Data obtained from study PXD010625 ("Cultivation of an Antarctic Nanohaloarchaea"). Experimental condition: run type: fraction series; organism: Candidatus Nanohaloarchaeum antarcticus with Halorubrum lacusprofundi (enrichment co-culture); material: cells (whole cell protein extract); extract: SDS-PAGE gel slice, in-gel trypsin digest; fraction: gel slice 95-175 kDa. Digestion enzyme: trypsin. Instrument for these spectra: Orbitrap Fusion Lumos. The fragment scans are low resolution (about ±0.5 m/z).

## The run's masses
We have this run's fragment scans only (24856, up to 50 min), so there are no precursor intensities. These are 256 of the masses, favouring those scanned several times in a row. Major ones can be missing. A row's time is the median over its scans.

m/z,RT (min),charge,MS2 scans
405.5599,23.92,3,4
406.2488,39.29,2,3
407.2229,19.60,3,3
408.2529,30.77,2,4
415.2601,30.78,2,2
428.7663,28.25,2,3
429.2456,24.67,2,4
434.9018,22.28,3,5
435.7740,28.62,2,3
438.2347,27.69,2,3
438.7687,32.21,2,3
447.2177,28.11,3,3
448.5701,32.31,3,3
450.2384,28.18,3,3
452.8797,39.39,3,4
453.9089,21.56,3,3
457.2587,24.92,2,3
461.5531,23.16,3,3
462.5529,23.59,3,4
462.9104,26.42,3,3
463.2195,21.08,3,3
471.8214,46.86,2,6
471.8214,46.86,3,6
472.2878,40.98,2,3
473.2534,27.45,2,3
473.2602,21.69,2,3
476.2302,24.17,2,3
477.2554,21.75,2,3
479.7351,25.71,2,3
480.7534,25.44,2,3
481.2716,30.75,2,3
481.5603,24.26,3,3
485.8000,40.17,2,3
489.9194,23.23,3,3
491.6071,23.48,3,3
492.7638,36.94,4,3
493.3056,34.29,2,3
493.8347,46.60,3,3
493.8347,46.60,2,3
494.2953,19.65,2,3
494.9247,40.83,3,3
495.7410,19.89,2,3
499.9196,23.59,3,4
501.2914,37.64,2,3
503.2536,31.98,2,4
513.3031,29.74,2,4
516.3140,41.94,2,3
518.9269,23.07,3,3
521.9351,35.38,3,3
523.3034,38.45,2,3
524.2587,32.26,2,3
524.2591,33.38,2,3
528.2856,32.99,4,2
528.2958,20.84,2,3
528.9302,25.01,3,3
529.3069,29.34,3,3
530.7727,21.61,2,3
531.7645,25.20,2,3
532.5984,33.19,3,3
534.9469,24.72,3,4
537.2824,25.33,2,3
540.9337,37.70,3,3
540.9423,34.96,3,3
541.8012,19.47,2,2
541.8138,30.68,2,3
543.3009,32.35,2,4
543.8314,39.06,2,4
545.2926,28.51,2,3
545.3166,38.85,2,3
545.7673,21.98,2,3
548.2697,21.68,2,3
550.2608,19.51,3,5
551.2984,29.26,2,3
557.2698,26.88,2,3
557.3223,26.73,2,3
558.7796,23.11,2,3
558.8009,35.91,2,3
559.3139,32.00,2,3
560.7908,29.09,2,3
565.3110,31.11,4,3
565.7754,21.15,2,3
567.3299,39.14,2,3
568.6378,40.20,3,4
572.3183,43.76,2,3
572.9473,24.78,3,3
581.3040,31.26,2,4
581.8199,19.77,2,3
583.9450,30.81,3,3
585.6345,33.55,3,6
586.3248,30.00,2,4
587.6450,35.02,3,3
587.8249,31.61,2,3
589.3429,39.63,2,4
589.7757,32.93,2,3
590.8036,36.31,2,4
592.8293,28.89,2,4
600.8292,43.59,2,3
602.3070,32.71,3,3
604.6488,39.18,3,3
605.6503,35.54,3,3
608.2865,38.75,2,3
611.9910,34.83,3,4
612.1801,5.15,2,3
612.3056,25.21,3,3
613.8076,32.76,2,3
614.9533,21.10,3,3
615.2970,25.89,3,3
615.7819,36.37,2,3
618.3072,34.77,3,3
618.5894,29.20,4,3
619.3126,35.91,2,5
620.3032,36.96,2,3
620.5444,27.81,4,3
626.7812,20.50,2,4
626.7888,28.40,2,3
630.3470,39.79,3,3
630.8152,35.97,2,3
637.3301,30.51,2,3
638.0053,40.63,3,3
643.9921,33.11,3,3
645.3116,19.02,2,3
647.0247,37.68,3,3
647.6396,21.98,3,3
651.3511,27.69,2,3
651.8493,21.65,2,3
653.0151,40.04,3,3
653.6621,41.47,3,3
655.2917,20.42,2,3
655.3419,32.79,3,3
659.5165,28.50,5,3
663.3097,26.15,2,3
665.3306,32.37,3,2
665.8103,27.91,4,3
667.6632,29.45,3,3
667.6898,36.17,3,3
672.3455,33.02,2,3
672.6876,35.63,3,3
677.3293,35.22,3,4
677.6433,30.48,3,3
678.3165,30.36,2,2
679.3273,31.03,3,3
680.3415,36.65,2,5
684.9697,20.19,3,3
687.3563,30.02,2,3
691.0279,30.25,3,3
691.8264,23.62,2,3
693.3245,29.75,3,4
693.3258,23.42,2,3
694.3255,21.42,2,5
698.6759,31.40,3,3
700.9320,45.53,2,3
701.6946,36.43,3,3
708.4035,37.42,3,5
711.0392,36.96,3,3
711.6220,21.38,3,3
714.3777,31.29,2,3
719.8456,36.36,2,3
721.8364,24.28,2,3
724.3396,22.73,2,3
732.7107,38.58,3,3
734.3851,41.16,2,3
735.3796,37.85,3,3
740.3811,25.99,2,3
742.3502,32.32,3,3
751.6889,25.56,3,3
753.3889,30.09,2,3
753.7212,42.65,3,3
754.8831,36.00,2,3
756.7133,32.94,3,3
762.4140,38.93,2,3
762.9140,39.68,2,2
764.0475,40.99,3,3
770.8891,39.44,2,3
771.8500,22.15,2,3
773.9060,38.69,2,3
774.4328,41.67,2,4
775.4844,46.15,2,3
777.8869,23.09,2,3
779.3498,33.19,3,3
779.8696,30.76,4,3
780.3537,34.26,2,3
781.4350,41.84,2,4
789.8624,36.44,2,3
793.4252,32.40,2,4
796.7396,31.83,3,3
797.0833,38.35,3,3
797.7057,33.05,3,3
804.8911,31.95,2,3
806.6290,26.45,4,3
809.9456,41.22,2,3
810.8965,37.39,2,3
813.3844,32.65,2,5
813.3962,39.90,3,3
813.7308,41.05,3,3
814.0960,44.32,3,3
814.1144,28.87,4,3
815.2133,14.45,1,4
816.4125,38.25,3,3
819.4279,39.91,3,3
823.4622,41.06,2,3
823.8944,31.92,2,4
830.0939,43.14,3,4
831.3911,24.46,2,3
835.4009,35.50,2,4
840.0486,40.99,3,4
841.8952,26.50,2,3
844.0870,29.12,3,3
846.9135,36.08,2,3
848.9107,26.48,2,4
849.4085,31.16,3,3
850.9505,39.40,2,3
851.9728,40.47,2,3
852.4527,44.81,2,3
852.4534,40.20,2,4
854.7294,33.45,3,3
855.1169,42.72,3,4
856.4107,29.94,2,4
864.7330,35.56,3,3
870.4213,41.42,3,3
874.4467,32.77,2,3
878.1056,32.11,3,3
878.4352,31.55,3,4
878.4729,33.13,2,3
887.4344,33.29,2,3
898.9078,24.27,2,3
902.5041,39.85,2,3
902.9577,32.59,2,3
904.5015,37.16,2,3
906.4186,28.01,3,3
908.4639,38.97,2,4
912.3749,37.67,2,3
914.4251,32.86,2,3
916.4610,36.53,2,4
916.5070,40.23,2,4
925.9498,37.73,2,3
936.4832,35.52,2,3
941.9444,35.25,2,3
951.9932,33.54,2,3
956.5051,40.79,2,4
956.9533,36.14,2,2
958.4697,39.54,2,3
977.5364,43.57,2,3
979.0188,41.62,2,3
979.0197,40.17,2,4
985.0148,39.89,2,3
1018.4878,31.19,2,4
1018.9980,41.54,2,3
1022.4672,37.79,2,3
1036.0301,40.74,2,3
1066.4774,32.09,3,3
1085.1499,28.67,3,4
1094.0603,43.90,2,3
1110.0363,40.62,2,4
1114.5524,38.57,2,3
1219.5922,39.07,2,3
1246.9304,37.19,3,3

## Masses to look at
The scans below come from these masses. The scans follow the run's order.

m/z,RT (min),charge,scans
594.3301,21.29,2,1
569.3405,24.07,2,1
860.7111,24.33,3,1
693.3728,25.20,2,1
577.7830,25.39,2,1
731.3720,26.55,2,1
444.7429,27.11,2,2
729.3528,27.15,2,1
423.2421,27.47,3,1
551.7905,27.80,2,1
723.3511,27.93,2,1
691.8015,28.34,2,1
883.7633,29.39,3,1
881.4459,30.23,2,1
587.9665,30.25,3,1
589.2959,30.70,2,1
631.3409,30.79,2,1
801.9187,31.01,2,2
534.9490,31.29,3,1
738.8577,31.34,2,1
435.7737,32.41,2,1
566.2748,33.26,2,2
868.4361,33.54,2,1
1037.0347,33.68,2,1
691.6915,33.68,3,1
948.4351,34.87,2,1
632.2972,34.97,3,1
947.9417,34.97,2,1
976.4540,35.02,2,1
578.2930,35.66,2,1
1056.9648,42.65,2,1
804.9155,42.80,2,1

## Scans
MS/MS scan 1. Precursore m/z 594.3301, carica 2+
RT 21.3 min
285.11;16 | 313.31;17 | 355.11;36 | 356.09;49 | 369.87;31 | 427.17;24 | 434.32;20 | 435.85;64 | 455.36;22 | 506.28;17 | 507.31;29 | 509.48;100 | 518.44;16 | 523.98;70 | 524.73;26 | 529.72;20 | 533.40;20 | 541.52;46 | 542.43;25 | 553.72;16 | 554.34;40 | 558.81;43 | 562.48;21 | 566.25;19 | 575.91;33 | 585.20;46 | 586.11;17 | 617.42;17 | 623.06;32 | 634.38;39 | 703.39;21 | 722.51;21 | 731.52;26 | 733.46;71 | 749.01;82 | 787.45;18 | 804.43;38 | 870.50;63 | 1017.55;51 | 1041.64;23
Top hit: AVFHVQSSGKK (firm)
Matched peaks:
mz,ion
435.85,y8 2+
455.36,b4
506.28,y5
509.48,y9 2+
554.34,b5
558.81,y10 2+
585.20,p-H2O 2+
617.42,y6-NH3
634.38,y6
733.46,y7
870.50,y8
1017.55,y9
1041.64,b10

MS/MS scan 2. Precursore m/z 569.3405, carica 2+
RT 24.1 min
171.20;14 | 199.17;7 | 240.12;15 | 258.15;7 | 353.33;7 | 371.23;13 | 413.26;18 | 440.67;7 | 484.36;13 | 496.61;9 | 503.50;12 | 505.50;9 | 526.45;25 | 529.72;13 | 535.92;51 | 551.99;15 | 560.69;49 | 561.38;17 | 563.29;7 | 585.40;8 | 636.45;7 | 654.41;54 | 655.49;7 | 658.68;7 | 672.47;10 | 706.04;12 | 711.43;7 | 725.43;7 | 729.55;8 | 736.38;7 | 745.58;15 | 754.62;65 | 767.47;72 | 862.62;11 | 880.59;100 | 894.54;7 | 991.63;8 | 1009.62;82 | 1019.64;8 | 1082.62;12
Top hit: KEILQIHTR (firm)
Matched peaks:
mz,ion
240.12,b2-H2O
353.33,b3-H2O
371.23,b3
413.26,y3
440.67,y7 2+
484.36,b4
505.50,y8 2+
526.45,y4
560.69,p-H2O 2+
636.45,y5-H2O
654.41,y5
655.49,y5 isotope
725.43,b6
767.47,y6
862.62,b7
880.59,y7
991.63,y8-H2O
1009.62,y8

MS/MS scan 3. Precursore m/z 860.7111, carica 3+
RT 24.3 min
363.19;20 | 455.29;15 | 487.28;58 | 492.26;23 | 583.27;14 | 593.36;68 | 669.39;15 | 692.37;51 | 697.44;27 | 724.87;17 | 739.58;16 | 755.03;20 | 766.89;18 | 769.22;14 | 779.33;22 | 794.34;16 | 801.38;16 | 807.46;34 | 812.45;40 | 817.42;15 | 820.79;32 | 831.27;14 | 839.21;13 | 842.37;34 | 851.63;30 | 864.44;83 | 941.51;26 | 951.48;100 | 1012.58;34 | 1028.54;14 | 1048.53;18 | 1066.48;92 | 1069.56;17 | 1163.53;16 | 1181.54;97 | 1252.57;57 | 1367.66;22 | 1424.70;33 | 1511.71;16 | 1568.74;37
Top hit: TGKAEPLDEAGSGDADDSGDVTETSR (firm)
Matched peaks:
mz,ion
363.19,y3
487.28,b5
492.26,y4
593.36,y5
669.39,a7
692.37,y6
697.44,b7
807.46,y7
812.45,b8
820.79,y17 2+
864.44,y8
941.51,b9
951.48,y9
1012.58,b10
1048.53,y10-H2O
1066.48,y10
1069.56,b11
1163.53,y11-H2O
1181.54,y11
1252.57,y12
1367.66,y13
1424.70,y14
1511.71,y15
1568.74,y16

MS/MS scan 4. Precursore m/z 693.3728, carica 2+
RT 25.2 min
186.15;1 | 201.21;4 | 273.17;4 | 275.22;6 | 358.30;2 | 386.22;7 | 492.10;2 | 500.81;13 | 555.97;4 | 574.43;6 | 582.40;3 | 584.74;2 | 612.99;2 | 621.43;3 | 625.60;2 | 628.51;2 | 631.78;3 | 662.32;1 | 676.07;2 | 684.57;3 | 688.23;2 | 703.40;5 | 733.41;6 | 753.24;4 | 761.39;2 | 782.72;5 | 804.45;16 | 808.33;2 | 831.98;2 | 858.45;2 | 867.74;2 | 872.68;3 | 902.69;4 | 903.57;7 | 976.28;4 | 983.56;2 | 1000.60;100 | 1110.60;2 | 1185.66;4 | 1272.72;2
Top hit: LSGQPVTEGQTIR (firm)
Matched peaks:
mz,ion
201.21,b2
358.30,a4
386.22,b4
500.81,y9 2+
555.97,y10-H2O 2+
574.43,y5
582.40,b6
684.57,p-H2O 2+
703.40,y6
804.45,y7
903.57,y8
983.56,y9-NH3
1000.60,y9
1110.60,y10-H2O
1185.66,y11
1272.72,y12

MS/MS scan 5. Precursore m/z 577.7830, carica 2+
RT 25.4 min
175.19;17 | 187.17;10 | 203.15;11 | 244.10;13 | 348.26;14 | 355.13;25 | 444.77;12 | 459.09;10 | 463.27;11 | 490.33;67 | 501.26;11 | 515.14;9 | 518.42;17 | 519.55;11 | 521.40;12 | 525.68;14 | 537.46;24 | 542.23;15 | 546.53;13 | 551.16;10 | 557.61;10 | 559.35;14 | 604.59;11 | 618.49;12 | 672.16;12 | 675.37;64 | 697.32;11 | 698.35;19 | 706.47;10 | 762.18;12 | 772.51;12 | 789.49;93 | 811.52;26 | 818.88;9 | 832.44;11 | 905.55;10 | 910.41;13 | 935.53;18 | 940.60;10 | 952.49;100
Top hit: TTYNGQPAFR (firm)
Matched peaks:
mz,ion
175.19,y1 or a2
203.15,b2
348.26,b3-H2O
463.27,b4-NH3
490.33,y4
618.49,y5
675.37,y6
789.49,y7
935.53,y8-NH3
952.49,y8

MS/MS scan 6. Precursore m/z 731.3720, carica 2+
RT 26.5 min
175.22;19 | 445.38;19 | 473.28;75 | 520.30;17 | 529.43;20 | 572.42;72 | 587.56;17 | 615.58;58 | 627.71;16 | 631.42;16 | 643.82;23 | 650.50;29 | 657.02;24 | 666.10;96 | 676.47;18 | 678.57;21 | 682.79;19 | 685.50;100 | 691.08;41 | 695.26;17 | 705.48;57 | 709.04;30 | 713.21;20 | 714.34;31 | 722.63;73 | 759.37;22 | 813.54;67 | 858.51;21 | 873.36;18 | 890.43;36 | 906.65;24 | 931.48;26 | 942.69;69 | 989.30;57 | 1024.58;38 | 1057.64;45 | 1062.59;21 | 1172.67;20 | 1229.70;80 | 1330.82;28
Top hit: MTGDDEKLVGIQR (firm)
Matched peaks:
mz,ion
175.22,y1
473.28,y4
520.30,b5
529.43,y9 2+
572.42,y5
615.58,y11 2+
657.02,y12-H2O 2+
666.10,y12 2+
685.50,y6
722.63,p-H2O 2+
759.37,b7-H2O
813.54,y7
873.36,b8-NH3
890.43,b8
942.69,y8
1057.64,y9
1172.67,y10
1229.70,y11
1330.82,y12

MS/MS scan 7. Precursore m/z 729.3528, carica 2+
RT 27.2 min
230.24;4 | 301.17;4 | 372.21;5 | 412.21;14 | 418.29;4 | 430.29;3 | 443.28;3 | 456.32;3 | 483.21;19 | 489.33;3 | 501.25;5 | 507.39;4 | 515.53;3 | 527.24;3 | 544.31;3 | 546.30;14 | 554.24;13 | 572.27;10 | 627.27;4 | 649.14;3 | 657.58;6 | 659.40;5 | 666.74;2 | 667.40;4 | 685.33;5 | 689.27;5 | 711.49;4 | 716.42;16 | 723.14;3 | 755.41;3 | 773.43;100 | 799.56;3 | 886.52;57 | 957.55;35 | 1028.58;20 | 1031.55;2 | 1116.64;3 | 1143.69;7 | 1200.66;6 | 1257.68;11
Top hit: EAGGDAAIGGLGAGEGR (firm)
Matched peaks:
mz,ion
230.24,a3
412.21,b5-H2O
418.29,y4
430.29,b5
483.21,b6-H2O
489.33,y5
501.25,b6
544.31,a7
546.30,y6
554.24,b7-H2O
572.27,b7
659.40,y7
667.40,b8-H2O
685.33,b8
716.42,y8
755.41,y9-H2O
773.43,y9
886.52,y10
957.55,y11
1028.58,y12
1143.69,y13
1200.66,y14
1257.68,y15

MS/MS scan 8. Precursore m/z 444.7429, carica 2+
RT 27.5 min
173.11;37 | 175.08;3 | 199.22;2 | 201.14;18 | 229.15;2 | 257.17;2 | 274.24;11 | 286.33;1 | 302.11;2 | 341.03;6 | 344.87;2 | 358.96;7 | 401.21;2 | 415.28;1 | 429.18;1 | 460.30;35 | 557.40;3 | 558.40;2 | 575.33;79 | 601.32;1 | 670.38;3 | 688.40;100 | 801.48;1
Top hit: SLIDGEVR (firm)
Matched peaks:
mz,ion
173.11,a2
175.08,y1
201.14,b2
274.24,y2
460.30,y4
557.40,y5-H2O
575.33,y5
670.38,y6-H2O
688.40,y6

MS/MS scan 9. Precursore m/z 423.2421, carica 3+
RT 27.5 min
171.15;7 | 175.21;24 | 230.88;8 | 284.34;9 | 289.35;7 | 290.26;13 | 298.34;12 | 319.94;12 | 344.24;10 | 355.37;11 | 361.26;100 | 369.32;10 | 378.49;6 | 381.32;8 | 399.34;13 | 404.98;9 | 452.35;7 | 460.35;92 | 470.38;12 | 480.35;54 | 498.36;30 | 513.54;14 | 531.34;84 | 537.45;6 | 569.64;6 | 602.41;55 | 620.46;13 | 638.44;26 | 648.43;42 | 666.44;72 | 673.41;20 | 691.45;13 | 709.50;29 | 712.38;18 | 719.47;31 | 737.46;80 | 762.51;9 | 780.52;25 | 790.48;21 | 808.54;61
Top hit: ELRVPAAAVADR (firm)
Matched peaks:
mz,ion
175.21,y1
230.88,y4 2+
290.26,y2
298.34,b5 2+
344.24,y3-NH3
361.26,y3
369.32,b7 2+
381.32,b3-H2O
399.34,b3
404.98,b8 2+
460.35,y4
470.38,a4
480.35,b4-H2O
498.36,b4
513.54,y10 2+
531.34,y5
602.41,y6
648.43,b6-H2O
666.44,b6
673.41,y7
719.47,b7-H2O
737.46,b7
790.48,b8-H2O
808.54,b8

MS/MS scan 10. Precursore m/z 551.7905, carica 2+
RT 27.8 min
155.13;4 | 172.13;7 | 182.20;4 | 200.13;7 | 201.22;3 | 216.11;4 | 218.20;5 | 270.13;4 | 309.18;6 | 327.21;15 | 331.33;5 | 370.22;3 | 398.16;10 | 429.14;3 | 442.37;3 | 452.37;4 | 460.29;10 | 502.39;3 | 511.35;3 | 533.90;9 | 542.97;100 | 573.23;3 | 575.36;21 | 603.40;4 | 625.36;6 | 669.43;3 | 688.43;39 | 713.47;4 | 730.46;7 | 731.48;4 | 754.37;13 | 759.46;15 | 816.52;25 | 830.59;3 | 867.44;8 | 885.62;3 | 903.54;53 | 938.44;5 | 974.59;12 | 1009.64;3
Top hit: QASGALDELAK (firm)
Matched peaks:
mz,ion
172.13,a2
182.20,b2-H2O
200.13,b2
218.20,y2
270.13,b3-NH3
327.21,b4-NH3
331.33,y3
398.16,b5-NH3
442.37,y4-H2O
452.37,y9 2+
460.29,y4
511.35,b6-NH3
542.97,p-H2O 2+
575.36,y5
625.36,b7-H2O
688.43,y6
754.37,b8-H2O
759.46,y7
816.52,y8
867.44,b9-H2O
903.54,y9
938.44,b10-H2O
974.59,y10

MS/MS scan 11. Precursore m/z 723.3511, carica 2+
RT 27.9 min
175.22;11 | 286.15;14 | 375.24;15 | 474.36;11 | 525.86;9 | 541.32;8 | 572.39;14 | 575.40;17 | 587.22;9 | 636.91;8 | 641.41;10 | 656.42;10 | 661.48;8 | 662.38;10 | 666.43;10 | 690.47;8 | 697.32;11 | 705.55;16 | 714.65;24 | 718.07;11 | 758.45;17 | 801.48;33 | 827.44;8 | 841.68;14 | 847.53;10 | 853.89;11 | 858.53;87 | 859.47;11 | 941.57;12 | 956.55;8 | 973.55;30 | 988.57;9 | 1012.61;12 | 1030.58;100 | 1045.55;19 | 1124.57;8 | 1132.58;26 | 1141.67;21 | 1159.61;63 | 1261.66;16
Top hit: DGIEGDGPETVTVR as its M+1 isotope (firm)
Matched peaks:
mz,ion
175.22,y1
286.15,b3
375.24,y3
474.36,y4
575.40,y5
587.22,b6
636.91,y12 2+
656.42,y13-H2O 2+
801.48,y7
858.53,y8
859.47,y8 isotope
956.55,y9-NH3
973.55,y9
1012.61,y10-H2O
1030.58,y10
1141.67,y11-H2O
1159.61,y11

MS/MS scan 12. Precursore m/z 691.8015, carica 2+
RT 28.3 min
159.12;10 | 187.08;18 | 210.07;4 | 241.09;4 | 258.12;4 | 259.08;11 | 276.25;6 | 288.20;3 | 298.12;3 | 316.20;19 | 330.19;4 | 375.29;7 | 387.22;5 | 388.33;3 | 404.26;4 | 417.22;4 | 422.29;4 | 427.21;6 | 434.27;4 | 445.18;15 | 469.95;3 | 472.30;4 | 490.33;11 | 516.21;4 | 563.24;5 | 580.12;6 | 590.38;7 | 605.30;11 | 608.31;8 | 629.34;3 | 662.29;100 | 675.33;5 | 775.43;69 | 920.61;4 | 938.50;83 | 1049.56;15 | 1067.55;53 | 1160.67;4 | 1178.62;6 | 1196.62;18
Top hit: DAEEYLGDDVEK (firm)
Matched peaks:
mz,ion
159.12,a2
187.08,b2
258.12,y2-H2O
259.08,y2-NH3
276.25,y2
288.20,a3
298.12,b3-H2O
316.20,b3
375.29,y3
417.22,a4
427.21,b4-H2O
445.18,b4
469.95,y8 2+
472.30,y4-H2O
490.33,y4
605.30,y5
608.31,b5
662.29,y6
775.43,y7
920.61,y8-H2O
938.50,y8
1049.56,y9-H2O
1067.55,y9
1178.62,y10-H2O
1196.62,y10

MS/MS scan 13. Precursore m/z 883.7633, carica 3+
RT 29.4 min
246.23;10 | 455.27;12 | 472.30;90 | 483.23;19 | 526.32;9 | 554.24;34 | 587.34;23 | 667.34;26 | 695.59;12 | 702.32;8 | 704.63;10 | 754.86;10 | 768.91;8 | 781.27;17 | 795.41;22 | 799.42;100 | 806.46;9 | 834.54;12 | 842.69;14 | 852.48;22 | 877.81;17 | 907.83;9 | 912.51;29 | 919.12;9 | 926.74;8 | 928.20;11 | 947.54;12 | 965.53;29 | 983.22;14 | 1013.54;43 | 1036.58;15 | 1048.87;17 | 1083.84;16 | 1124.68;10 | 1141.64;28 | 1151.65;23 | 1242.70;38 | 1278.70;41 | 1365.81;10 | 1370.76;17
Top hit: DTEHALQGIADKQTQTLPEDPEGR (firm)
Matched peaks:
mz,ion
455.27,a4
483.23,b4
526.32,a5
554.24,b5
667.34,b6
695.59,b13-H2O 2+
702.32,y6
704.63,b13 2+
754.86,b14 2+
768.91,y21 3+
795.41,b7
799.42,y7
852.48,b8
877.81,p-H2O 3+
912.51,y8
919.12,y17-H2O 2+
928.20,y17 2+
947.54,b9-H2O
965.53,b9
983.22,y18-H2O 2+
1013.54,y9
1036.58,b10
1048.87,y19 2+
1124.68,y10-NH3
1141.64,y10
1151.65,b11
1242.70,y11
1370.76,y12

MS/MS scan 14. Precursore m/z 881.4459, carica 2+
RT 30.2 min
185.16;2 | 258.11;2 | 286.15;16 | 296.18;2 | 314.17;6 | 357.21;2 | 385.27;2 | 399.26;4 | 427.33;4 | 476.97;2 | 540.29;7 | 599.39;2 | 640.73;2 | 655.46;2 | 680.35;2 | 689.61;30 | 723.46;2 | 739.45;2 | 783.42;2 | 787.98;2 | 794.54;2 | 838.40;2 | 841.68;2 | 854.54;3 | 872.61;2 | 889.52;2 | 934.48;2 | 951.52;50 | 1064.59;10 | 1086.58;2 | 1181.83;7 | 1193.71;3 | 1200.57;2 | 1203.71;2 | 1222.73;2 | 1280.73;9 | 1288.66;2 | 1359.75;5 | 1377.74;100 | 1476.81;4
Top hit: GDIVPSEIPAKDAYMR (firm)
Matched peaks:
mz,ion
286.15,b3
357.21,a4
385.27,b4
540.29,y4
640.73,y11 2+
655.46,y5
680.35,b7-H2O
689.61,y12 2+
783.42,y6
854.54,y7
934.48,y8-NH3
951.52,y8
1064.59,y9
1193.71,y10
1222.73,b12
1280.73,y11
1359.75,y12-H2O
1377.74,y12
1476.81,y13

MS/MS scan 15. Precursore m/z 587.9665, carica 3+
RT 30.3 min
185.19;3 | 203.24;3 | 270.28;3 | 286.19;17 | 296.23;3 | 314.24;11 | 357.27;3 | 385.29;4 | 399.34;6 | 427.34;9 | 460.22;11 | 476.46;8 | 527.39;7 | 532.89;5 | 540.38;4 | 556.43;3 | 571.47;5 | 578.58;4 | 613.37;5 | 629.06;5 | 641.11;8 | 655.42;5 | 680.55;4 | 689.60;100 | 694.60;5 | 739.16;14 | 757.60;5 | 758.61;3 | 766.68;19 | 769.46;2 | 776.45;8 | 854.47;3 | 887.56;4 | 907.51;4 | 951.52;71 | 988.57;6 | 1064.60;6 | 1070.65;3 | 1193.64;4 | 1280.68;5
The same neutral mass as scan 14, in a different charge state and at about the same time. The peaks in common include scan 14's y5, y7, y8, y9, y10, y11, y11 2+ and y12 2+.
Top hit: GDIVPSEIPAKDAYMR (firm)
Matched peaks:
mz,ion
286.19,b3
357.27,a4
385.29,b4
460.22,y12 3+
476.46,y8 2+
532.89,y9 2+
540.38,y4
641.11,y11 2+
655.42,y5
689.60,y12 2+
739.16,y13 2+
854.47,y7
951.52,y8
1064.60,y9
1193.64,y10
1280.68,y11

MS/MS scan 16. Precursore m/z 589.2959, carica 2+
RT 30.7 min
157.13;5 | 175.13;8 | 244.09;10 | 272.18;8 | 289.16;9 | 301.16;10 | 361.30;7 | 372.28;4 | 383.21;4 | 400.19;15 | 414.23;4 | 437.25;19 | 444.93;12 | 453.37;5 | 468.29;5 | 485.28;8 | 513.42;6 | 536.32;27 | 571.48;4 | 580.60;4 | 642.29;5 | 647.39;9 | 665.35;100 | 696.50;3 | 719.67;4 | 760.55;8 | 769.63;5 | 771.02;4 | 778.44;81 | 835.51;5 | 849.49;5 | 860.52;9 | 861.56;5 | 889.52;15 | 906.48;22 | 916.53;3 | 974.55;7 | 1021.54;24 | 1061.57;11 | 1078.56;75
Top hit: VGDQIEVFDR (firm)
Matched peaks:
mz,ion
175.13,y1
244.09,a3
372.28,a4
383.21,b4-NH3
400.19,b4
437.25,y3
444.93,y7-H2O 2+
485.28,a5
513.42,b5
536.32,y4
642.29,b6
647.39,y5-H2O
665.35,y5
778.44,y6
860.52,a8
889.52,y7-NH3
906.48,y7
1021.54,y8
1061.57,y9-NH3
1078.56,y9

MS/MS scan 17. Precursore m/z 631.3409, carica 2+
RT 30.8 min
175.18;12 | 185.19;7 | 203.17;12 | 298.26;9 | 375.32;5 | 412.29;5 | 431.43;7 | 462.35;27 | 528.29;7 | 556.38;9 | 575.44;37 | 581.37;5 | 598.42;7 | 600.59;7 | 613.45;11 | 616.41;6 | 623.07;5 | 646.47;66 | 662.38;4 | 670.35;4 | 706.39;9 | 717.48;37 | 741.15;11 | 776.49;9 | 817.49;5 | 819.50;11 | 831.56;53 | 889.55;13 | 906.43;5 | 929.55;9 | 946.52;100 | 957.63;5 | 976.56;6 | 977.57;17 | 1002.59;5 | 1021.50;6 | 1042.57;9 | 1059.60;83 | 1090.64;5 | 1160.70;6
Top hit: TTLDNAALSLSR (firm)
Matched peaks:
mz,ion
175.18,y1 or a2
185.19,b2-H2O
203.17,b2
298.26,b3-H2O
375.32,y3
431.43,b4
462.35,y4
528.29,b5-NH3
575.44,y5
598.42,b6-H2O
616.41,b6
646.47,y6
670.35,b7-NH3
717.48,y7
831.56,y8
929.55,y9-NH3
946.52,y9
1042.57,y10-NH3
1059.60,y10
1160.70,y11

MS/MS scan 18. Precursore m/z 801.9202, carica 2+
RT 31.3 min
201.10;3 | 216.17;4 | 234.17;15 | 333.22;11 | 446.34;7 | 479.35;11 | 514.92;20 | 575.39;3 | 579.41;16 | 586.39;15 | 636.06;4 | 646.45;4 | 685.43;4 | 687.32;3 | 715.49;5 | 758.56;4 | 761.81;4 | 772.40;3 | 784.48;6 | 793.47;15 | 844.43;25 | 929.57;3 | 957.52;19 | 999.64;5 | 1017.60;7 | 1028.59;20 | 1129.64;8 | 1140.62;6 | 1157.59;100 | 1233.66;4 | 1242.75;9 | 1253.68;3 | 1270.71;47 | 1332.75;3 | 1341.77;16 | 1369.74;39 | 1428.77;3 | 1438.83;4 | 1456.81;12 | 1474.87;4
Top hit: NRVTDEEIAEIVSK (firm)
Matched peaks:
mz,ion
216.17,y2-H2O
234.17,y2
333.22,y3
446.34,y4
479.35,b8 2+
514.92,b9 2+
575.39,y5
579.41,b10 2+
586.39,b5
636.06,b11 2+
646.45,y6
685.43,b12 2+
687.32,a6
715.49,b6
844.43,b7
929.57,a8
957.52,b8
999.64,y9-H2O
1017.60,y9
1028.59,b9
1129.64,a10
1140.62,b10-NH3
1157.59,b10
1233.66,y11
1242.75,a11
1253.68,b11-NH3
1270.71,b11
1332.75,y12
1341.77,a12
1369.74,b12
1428.77,a13
1438.83,b13-H2O
1456.81,b13

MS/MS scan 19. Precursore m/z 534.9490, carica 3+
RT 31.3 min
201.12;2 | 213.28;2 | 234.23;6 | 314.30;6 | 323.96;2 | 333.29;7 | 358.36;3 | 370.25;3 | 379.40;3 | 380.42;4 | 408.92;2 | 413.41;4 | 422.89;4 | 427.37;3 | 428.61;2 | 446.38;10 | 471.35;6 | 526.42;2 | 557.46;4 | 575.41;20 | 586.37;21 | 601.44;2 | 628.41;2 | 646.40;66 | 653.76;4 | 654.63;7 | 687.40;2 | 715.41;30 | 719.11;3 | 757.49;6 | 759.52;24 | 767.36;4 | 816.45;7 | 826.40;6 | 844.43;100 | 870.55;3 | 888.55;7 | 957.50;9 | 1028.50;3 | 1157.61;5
Same neutral mass as scan 18, in a different charge state and at about the same time. Shared peaks include scan 18's b8, b9, b10, y2, y3, y4, y5 and y6.
Top hit: NRVTDEEIAEIVSK (firm)
Matched peaks:
mz,ion
234.23,y2
323.96,y6 2+
333.29,y3
358.36,b6 2+
370.25,b3
380.42,y7 2+
422.89,b7 2+
446.38,y4
471.35,b4
557.46,y5-H2O
575.41,y5
586.37,b5
628.41,y6-H2O
646.40,y6
687.40,a6
715.41,b6
759.52,y7
826.40,b7-H2O
844.43,b7
870.55,y8-H2O
888.55,y8
957.50,b8
1028.50,b9
1157.61,b10

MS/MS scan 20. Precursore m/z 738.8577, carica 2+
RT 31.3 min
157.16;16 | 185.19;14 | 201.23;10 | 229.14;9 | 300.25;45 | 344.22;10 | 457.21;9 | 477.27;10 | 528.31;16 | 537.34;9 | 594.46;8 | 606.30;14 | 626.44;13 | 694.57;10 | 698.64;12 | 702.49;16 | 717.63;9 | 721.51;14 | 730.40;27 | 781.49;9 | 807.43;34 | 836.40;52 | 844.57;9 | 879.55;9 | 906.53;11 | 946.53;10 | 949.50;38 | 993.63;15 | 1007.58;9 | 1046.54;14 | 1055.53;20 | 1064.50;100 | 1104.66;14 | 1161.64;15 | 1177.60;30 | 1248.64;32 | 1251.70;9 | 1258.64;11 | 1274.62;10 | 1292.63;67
Top hit: ALDIDLTEEDTNK (firm)
Matched peaks:
mz,ion
157.16,a2
185.19,b2
300.25,b3
344.22,y3-H2O
477.27,y4
528.31,b5
606.30,y5
694.57,y12-H2O 2+
836.40,y7
949.50,y8
1046.54,y9-H2O
1064.50,y9
1177.60,y10
1274.62,y11-H2O
1292.63,y11

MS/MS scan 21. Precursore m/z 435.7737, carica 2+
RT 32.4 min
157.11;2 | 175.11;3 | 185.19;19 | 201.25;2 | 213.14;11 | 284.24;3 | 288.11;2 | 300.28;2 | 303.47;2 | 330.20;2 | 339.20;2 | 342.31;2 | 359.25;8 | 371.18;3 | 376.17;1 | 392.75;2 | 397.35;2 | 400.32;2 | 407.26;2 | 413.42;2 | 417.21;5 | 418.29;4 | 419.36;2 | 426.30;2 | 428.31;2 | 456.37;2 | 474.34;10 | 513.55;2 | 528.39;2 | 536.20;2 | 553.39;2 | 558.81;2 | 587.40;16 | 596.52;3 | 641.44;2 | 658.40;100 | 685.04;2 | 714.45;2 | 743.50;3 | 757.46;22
Top hit: IVALDALR (firm)
Matched peaks:
mz,ion
175.11,y1
185.19,a2
213.14,b2
284.24,b3
342.31,y3-NH3
359.25,y3
474.34,y4
587.40,y5
641.44,y6-NH3
658.40,y6
757.46,y7

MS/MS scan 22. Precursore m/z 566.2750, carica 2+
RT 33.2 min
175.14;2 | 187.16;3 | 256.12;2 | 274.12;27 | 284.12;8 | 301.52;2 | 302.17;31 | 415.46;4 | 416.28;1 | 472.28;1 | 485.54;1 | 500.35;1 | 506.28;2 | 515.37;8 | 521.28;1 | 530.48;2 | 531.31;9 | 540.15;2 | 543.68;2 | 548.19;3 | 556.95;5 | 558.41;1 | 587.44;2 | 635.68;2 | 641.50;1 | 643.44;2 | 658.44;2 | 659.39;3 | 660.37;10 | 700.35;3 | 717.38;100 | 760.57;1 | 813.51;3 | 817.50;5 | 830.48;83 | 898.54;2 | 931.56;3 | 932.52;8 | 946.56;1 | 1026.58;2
Top hit: DWLGENLER (firm)
Matched peaks:
mz,ion
175.14,y1
274.12,a2
284.12,b2-H2O
302.17,b2
472.28,b4
531.31,y4
660.37,y5
700.35,y6-NH3
717.38,y6
813.51,y7-NH3
830.48,y7

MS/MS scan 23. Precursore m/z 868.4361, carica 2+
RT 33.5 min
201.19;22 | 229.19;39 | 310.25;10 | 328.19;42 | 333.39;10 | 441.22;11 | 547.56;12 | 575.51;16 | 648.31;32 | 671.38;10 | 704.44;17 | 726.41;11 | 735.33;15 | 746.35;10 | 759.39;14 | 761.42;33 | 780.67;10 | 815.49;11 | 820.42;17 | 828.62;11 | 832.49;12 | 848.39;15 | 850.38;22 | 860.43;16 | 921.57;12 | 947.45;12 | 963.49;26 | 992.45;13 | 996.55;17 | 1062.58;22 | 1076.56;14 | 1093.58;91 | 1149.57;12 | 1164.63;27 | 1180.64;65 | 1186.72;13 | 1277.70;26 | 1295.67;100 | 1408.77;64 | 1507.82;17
Top hit: EVVLDSPEYEEIVSK (firm)
Matched peaks:
mz,ion
201.19,a2
229.19,b2
310.25,b3-H2O
328.19,b3
333.39,y3
441.22,b4
547.56,y9 2+
575.51,y5
648.31,y11 2+
704.44,y6
996.55,y8
1076.56,y9-NH3
1093.58,y9
1180.64,y10
1277.70,y11-H2O
1295.67,y11
1408.77,y12
1507.82,y13

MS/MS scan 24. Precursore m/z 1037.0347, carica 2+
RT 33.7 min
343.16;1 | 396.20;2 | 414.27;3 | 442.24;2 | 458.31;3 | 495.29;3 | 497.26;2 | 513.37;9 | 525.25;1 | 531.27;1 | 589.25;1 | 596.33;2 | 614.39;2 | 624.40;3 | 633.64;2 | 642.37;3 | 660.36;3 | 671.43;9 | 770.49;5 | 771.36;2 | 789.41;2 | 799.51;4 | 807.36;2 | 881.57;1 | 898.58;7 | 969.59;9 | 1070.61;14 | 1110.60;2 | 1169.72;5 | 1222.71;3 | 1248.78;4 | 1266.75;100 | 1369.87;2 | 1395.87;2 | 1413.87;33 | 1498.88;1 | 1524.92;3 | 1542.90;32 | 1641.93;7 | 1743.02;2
Top hit: ADGSTVEFPVTAQVGTPAAVR (firm)
Matched peaks:
mz,ion
414.27,b5-H2O
495.29,y5-H2O
513.37,y5
531.27,b6
614.39,y6
642.37,b7-H2O
660.36,b7
671.43,y7
770.49,y8
771.36,y8 isotope
789.41,b8-H2O
807.36,b8
881.57,y9-NH3
898.58,y9
969.59,y10
1070.61,y11
1169.72,y12
1248.78,y13-H2O
1266.75,y13
1395.87,y14-H2O
1413.87,y14
1524.92,y15-H2O
1542.90,y15
1641.93,y16
1743.02,y17

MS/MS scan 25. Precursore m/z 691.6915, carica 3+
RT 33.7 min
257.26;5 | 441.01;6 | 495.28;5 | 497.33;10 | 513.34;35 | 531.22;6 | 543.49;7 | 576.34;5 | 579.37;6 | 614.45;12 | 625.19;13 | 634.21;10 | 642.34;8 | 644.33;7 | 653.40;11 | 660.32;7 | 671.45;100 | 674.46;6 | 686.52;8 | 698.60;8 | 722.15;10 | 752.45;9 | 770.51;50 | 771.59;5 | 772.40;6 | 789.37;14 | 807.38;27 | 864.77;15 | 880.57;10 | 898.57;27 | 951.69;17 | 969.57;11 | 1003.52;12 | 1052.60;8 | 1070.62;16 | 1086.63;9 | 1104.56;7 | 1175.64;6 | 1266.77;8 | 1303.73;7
Same neutral mass as scan 24, in a different charge state and at about the same time. The peaks in common include scan 24's y5, y6, y7, y8, y9, y10, y11 and y13.
Top hit: ADGSTVEFPVTAQVGTPAAVR (firm)
Matched peaks:
mz,ion
495.28,y5-H2O
513.34,y5
531.22,b6
576.34,y12-H2O 2+
579.37,b12-H2O 2+
614.45,y6
634.21,y13 2+
642.34,b7-H2O
653.40,y7-H2O
660.32,b7
671.45,y7
698.60,y14-H2O 2+
752.45,y8-H2O
770.51,y8
771.59,y8 isotope
789.37,b8-H2O
807.38,b8
864.77,b18 2+
880.57,y9-H2O
898.57,y9
969.57,y10
1003.52,b10
1052.60,y11-H2O
1070.62,y11
1086.63,b11-H2O
1104.56,b11
1175.64,b12
1266.77,y13
1303.73,b13

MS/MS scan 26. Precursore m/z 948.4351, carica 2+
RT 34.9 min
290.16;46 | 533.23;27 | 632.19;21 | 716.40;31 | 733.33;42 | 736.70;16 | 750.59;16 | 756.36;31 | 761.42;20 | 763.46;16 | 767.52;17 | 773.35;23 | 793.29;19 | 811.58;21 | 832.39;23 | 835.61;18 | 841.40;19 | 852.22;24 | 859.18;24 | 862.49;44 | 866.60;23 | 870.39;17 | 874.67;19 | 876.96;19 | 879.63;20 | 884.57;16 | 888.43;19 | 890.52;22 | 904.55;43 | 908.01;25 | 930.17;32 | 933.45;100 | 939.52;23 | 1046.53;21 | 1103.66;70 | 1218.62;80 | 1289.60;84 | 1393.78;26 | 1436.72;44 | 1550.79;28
Top hit: AATTDFADGIAETVAGN(deam)DR (firm)
Matched peaks:
mz,ion
290.16,y2
533.23,y5
632.19,y6
733.33,y7
767.52,y15-H2O 2+
793.29,b8
832.39,b9-H2O
862.49,y8
933.45,y9
939.52,p-H2O 2+
1046.53,y10
1103.66,y11
1218.62,y12
1289.60,y13
1436.72,y14

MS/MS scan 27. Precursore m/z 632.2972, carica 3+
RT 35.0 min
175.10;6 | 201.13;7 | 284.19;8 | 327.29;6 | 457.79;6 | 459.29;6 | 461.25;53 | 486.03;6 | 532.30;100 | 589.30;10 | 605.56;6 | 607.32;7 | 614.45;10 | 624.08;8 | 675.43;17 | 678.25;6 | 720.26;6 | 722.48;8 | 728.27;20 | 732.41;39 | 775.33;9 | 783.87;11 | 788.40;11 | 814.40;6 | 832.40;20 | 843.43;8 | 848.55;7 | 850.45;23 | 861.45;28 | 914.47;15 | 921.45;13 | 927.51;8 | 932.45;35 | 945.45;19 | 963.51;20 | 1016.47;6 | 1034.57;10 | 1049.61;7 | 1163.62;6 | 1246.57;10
Top hit: AATTDFADGIAETVAGNDR (firm)
Matched peaks:
mz,ion
175.10,y1
327.29,b4-H2O
457.79,y9-H2O 2+
461.25,y4
532.30,y5
589.30,b6-H2O
607.32,b6
624.08,b13-H2O 2+
678.25,b7
732.41,y7
775.33,b8-H2O
832.40,b9-H2O
843.43,y8-H2O
850.45,b9
861.45,y8
914.47,y9-H2O
932.45,y9
945.45,b10-H2O
963.51,b10
1016.47,b11-H2O
1034.57,b11
1163.62,b12
1246.57,b13-H2O

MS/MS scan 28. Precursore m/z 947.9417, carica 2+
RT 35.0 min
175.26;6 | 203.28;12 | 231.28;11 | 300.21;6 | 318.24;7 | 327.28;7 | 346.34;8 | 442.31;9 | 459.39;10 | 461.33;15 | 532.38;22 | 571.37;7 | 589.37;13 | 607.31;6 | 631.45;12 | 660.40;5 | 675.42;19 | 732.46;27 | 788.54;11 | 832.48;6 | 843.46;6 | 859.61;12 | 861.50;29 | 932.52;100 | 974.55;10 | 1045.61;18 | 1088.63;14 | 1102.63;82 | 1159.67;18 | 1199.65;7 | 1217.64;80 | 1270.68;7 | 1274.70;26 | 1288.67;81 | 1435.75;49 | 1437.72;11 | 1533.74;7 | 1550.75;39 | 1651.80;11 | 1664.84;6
The same neutral mass as scan 27, in a different charge state and at about the same time. Recurring here: scan 27's b6, y1, y4, y5, y7, y8 and y9.
Top hit: AATTDFADGIAETVAGNDR (firm)
Matched peaks:
mz,ion
175.26,y1
327.28,b4-H2O
442.31,b5-H2O
461.33,y4
532.38,y5
589.37,b6-H2O
607.31,b6
631.45,y6
660.40,b7-H2O
732.46,y7
832.48,b9-H2O
843.46,y8-H2O
861.50,y8
932.52,y9
1045.61,y10
1102.63,y11
1199.65,y12-H2O
1217.64,y12
1270.68,y13-H2O
1288.67,y13
1435.75,y14
1533.74,y15-NH3
1550.75,y15
1651.80,y16

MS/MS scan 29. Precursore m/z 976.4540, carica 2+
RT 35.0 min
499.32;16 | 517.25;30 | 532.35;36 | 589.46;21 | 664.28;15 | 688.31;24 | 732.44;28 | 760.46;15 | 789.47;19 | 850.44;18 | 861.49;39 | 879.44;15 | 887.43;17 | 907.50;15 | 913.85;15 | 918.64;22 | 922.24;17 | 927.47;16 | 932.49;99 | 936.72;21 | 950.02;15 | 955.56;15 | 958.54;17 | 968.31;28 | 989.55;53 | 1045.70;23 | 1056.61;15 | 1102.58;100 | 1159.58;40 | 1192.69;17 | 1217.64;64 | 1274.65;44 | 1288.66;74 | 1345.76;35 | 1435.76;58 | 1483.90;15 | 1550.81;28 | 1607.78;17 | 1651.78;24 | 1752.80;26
Against scan 27, the neutral mass is about 57.02 Da heavier. Recurring here: scan 27's y5, y7, y8 and y9. Shifted by that mass: scan 27's b6 to 664.28, b9 to 907.50.
Top hit: (cam)-AATTDFADGIAETVAGNDR (tentative); AATTD(cam)FADGIAETVAGNDR (speculative)
Localization is not certain.
Matched peaks (first sequence):
mz,ion
499.32,b5-H2O
517.25,b5
532.35,y5
664.28,b6
732.44,y7
850.44,b8
861.49,y8
879.44,a9
907.50,b9
932.49,y9
1045.70,y10
1102.58,y11
1217.64,y12
1288.66,y13
1435.76,y14
1550.81,y15
1651.78,y16
1752.80,y17

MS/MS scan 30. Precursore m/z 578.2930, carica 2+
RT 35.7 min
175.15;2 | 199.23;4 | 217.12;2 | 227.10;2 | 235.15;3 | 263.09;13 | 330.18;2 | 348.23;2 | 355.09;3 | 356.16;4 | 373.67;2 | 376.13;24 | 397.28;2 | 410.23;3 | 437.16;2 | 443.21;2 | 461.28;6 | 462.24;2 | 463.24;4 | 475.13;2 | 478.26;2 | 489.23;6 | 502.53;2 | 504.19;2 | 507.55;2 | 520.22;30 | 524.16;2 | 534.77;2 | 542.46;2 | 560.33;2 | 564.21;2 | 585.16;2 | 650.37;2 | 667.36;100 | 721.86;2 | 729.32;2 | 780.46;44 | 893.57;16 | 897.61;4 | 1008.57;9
Top hit: FDLIFGSNSR (firm)
Matched peaks:
mz,ion
175.15,y1
235.15,a2
263.09,b2
348.23,a3
376.13,y3 or b3
461.28,a4
463.24,y4
489.23,b4
520.22,y5
667.36,y6
780.46,y7
893.57,y8
1008.57,y9

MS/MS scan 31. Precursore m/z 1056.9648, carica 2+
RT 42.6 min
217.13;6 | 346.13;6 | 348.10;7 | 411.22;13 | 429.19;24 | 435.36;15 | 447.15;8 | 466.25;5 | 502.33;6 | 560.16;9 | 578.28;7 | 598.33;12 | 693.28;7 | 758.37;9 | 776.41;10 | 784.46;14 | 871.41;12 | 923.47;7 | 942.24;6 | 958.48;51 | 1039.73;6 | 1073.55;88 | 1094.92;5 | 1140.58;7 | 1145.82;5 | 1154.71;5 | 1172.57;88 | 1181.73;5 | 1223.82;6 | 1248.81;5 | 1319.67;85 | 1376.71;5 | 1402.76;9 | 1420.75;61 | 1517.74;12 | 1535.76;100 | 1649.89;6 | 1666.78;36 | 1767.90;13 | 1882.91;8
Top hit: ETDTMDTFVDSSWYFLR (firm)
Matched peaks:
mz,ion
346.13,b3
429.19,b4-H2O
435.36,y3
447.15,b4
560.16,b5-H2O
578.28,b5
598.33,y4
693.28,b6
776.41,b7-H2O
784.46,y5
871.41,y6
923.47,b8-H2O
942.24,y15 2+
958.48,y7
1073.55,y8
1154.71,y9-H2O
1172.57,y9
1319.67,y10
1402.76,y11-H2O
1420.75,y11
1517.74,y12-H2O
1535.76,y12
1649.89,y13-NH3
1666.78,y13
1767.90,y14
1882.91,y15

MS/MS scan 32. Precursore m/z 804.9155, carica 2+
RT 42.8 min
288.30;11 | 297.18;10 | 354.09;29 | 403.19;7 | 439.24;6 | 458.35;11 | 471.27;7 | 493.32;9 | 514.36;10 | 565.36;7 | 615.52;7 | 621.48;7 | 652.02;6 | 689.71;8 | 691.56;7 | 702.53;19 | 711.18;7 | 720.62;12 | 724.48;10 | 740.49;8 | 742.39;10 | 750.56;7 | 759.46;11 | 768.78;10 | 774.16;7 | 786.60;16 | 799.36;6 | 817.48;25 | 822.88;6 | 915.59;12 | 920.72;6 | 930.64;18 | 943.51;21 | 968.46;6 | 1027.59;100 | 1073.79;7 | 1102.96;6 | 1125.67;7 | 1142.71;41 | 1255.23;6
Top hit: no confident match

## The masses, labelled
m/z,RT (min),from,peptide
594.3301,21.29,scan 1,AVFHVQSSGKK
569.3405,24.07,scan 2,KEILQIHTR
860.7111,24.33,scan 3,TGKAEPLDEAGSGDADDSGDVTETSR
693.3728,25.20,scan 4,LSGQPVTEGQTIR
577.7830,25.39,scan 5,TTYNGQPAFR
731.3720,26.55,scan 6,MTGDDEKLVGIQR
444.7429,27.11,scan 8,SLIDGEVR
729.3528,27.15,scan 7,EAGGDAAIGGLGAGEGR
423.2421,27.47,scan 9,ELRVPAAAVADR
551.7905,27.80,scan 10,QASGALDELAK
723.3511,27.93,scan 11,DGIEGDGPETVTVR as its M+1 isotope
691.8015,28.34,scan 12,DAEEYLGDDVEK
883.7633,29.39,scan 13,DTEHALQGIADKQTQTLPEDPEGR
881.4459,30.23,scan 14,GDIVPSEIPAKDAYMR
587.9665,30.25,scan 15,GDIVPSEIPAKDAYMR
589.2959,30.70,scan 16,VGDQIEVFDR
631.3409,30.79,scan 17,TTLDNAALSLSR
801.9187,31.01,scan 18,NRVTDEEIAEIVSK
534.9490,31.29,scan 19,NRVTDEEIAEIVSK
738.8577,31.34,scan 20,ALDIDLTEEDTNK
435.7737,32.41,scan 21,IVALDALR
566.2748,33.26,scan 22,DWLGENLER
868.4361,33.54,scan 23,EVVLDSPEYEEIVSK
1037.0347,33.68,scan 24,ADGSTVEFPVTAQVGTPAAVR
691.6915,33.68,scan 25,ADGSTVEFPVTAQVGTPAAVR
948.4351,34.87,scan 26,AATTDFADGIAETVAGN(deam)DR
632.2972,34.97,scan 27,AATTDFADGIAETVAGNDR
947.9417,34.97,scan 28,AATTDFADGIAETVAGNDR
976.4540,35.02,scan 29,(cam)-AATTDFADGIAETVAGNDR (uncertain)
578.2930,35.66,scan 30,FDLIFGSNSR
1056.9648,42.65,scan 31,ETDTMDTFVDSSWYFLR
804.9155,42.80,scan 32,no label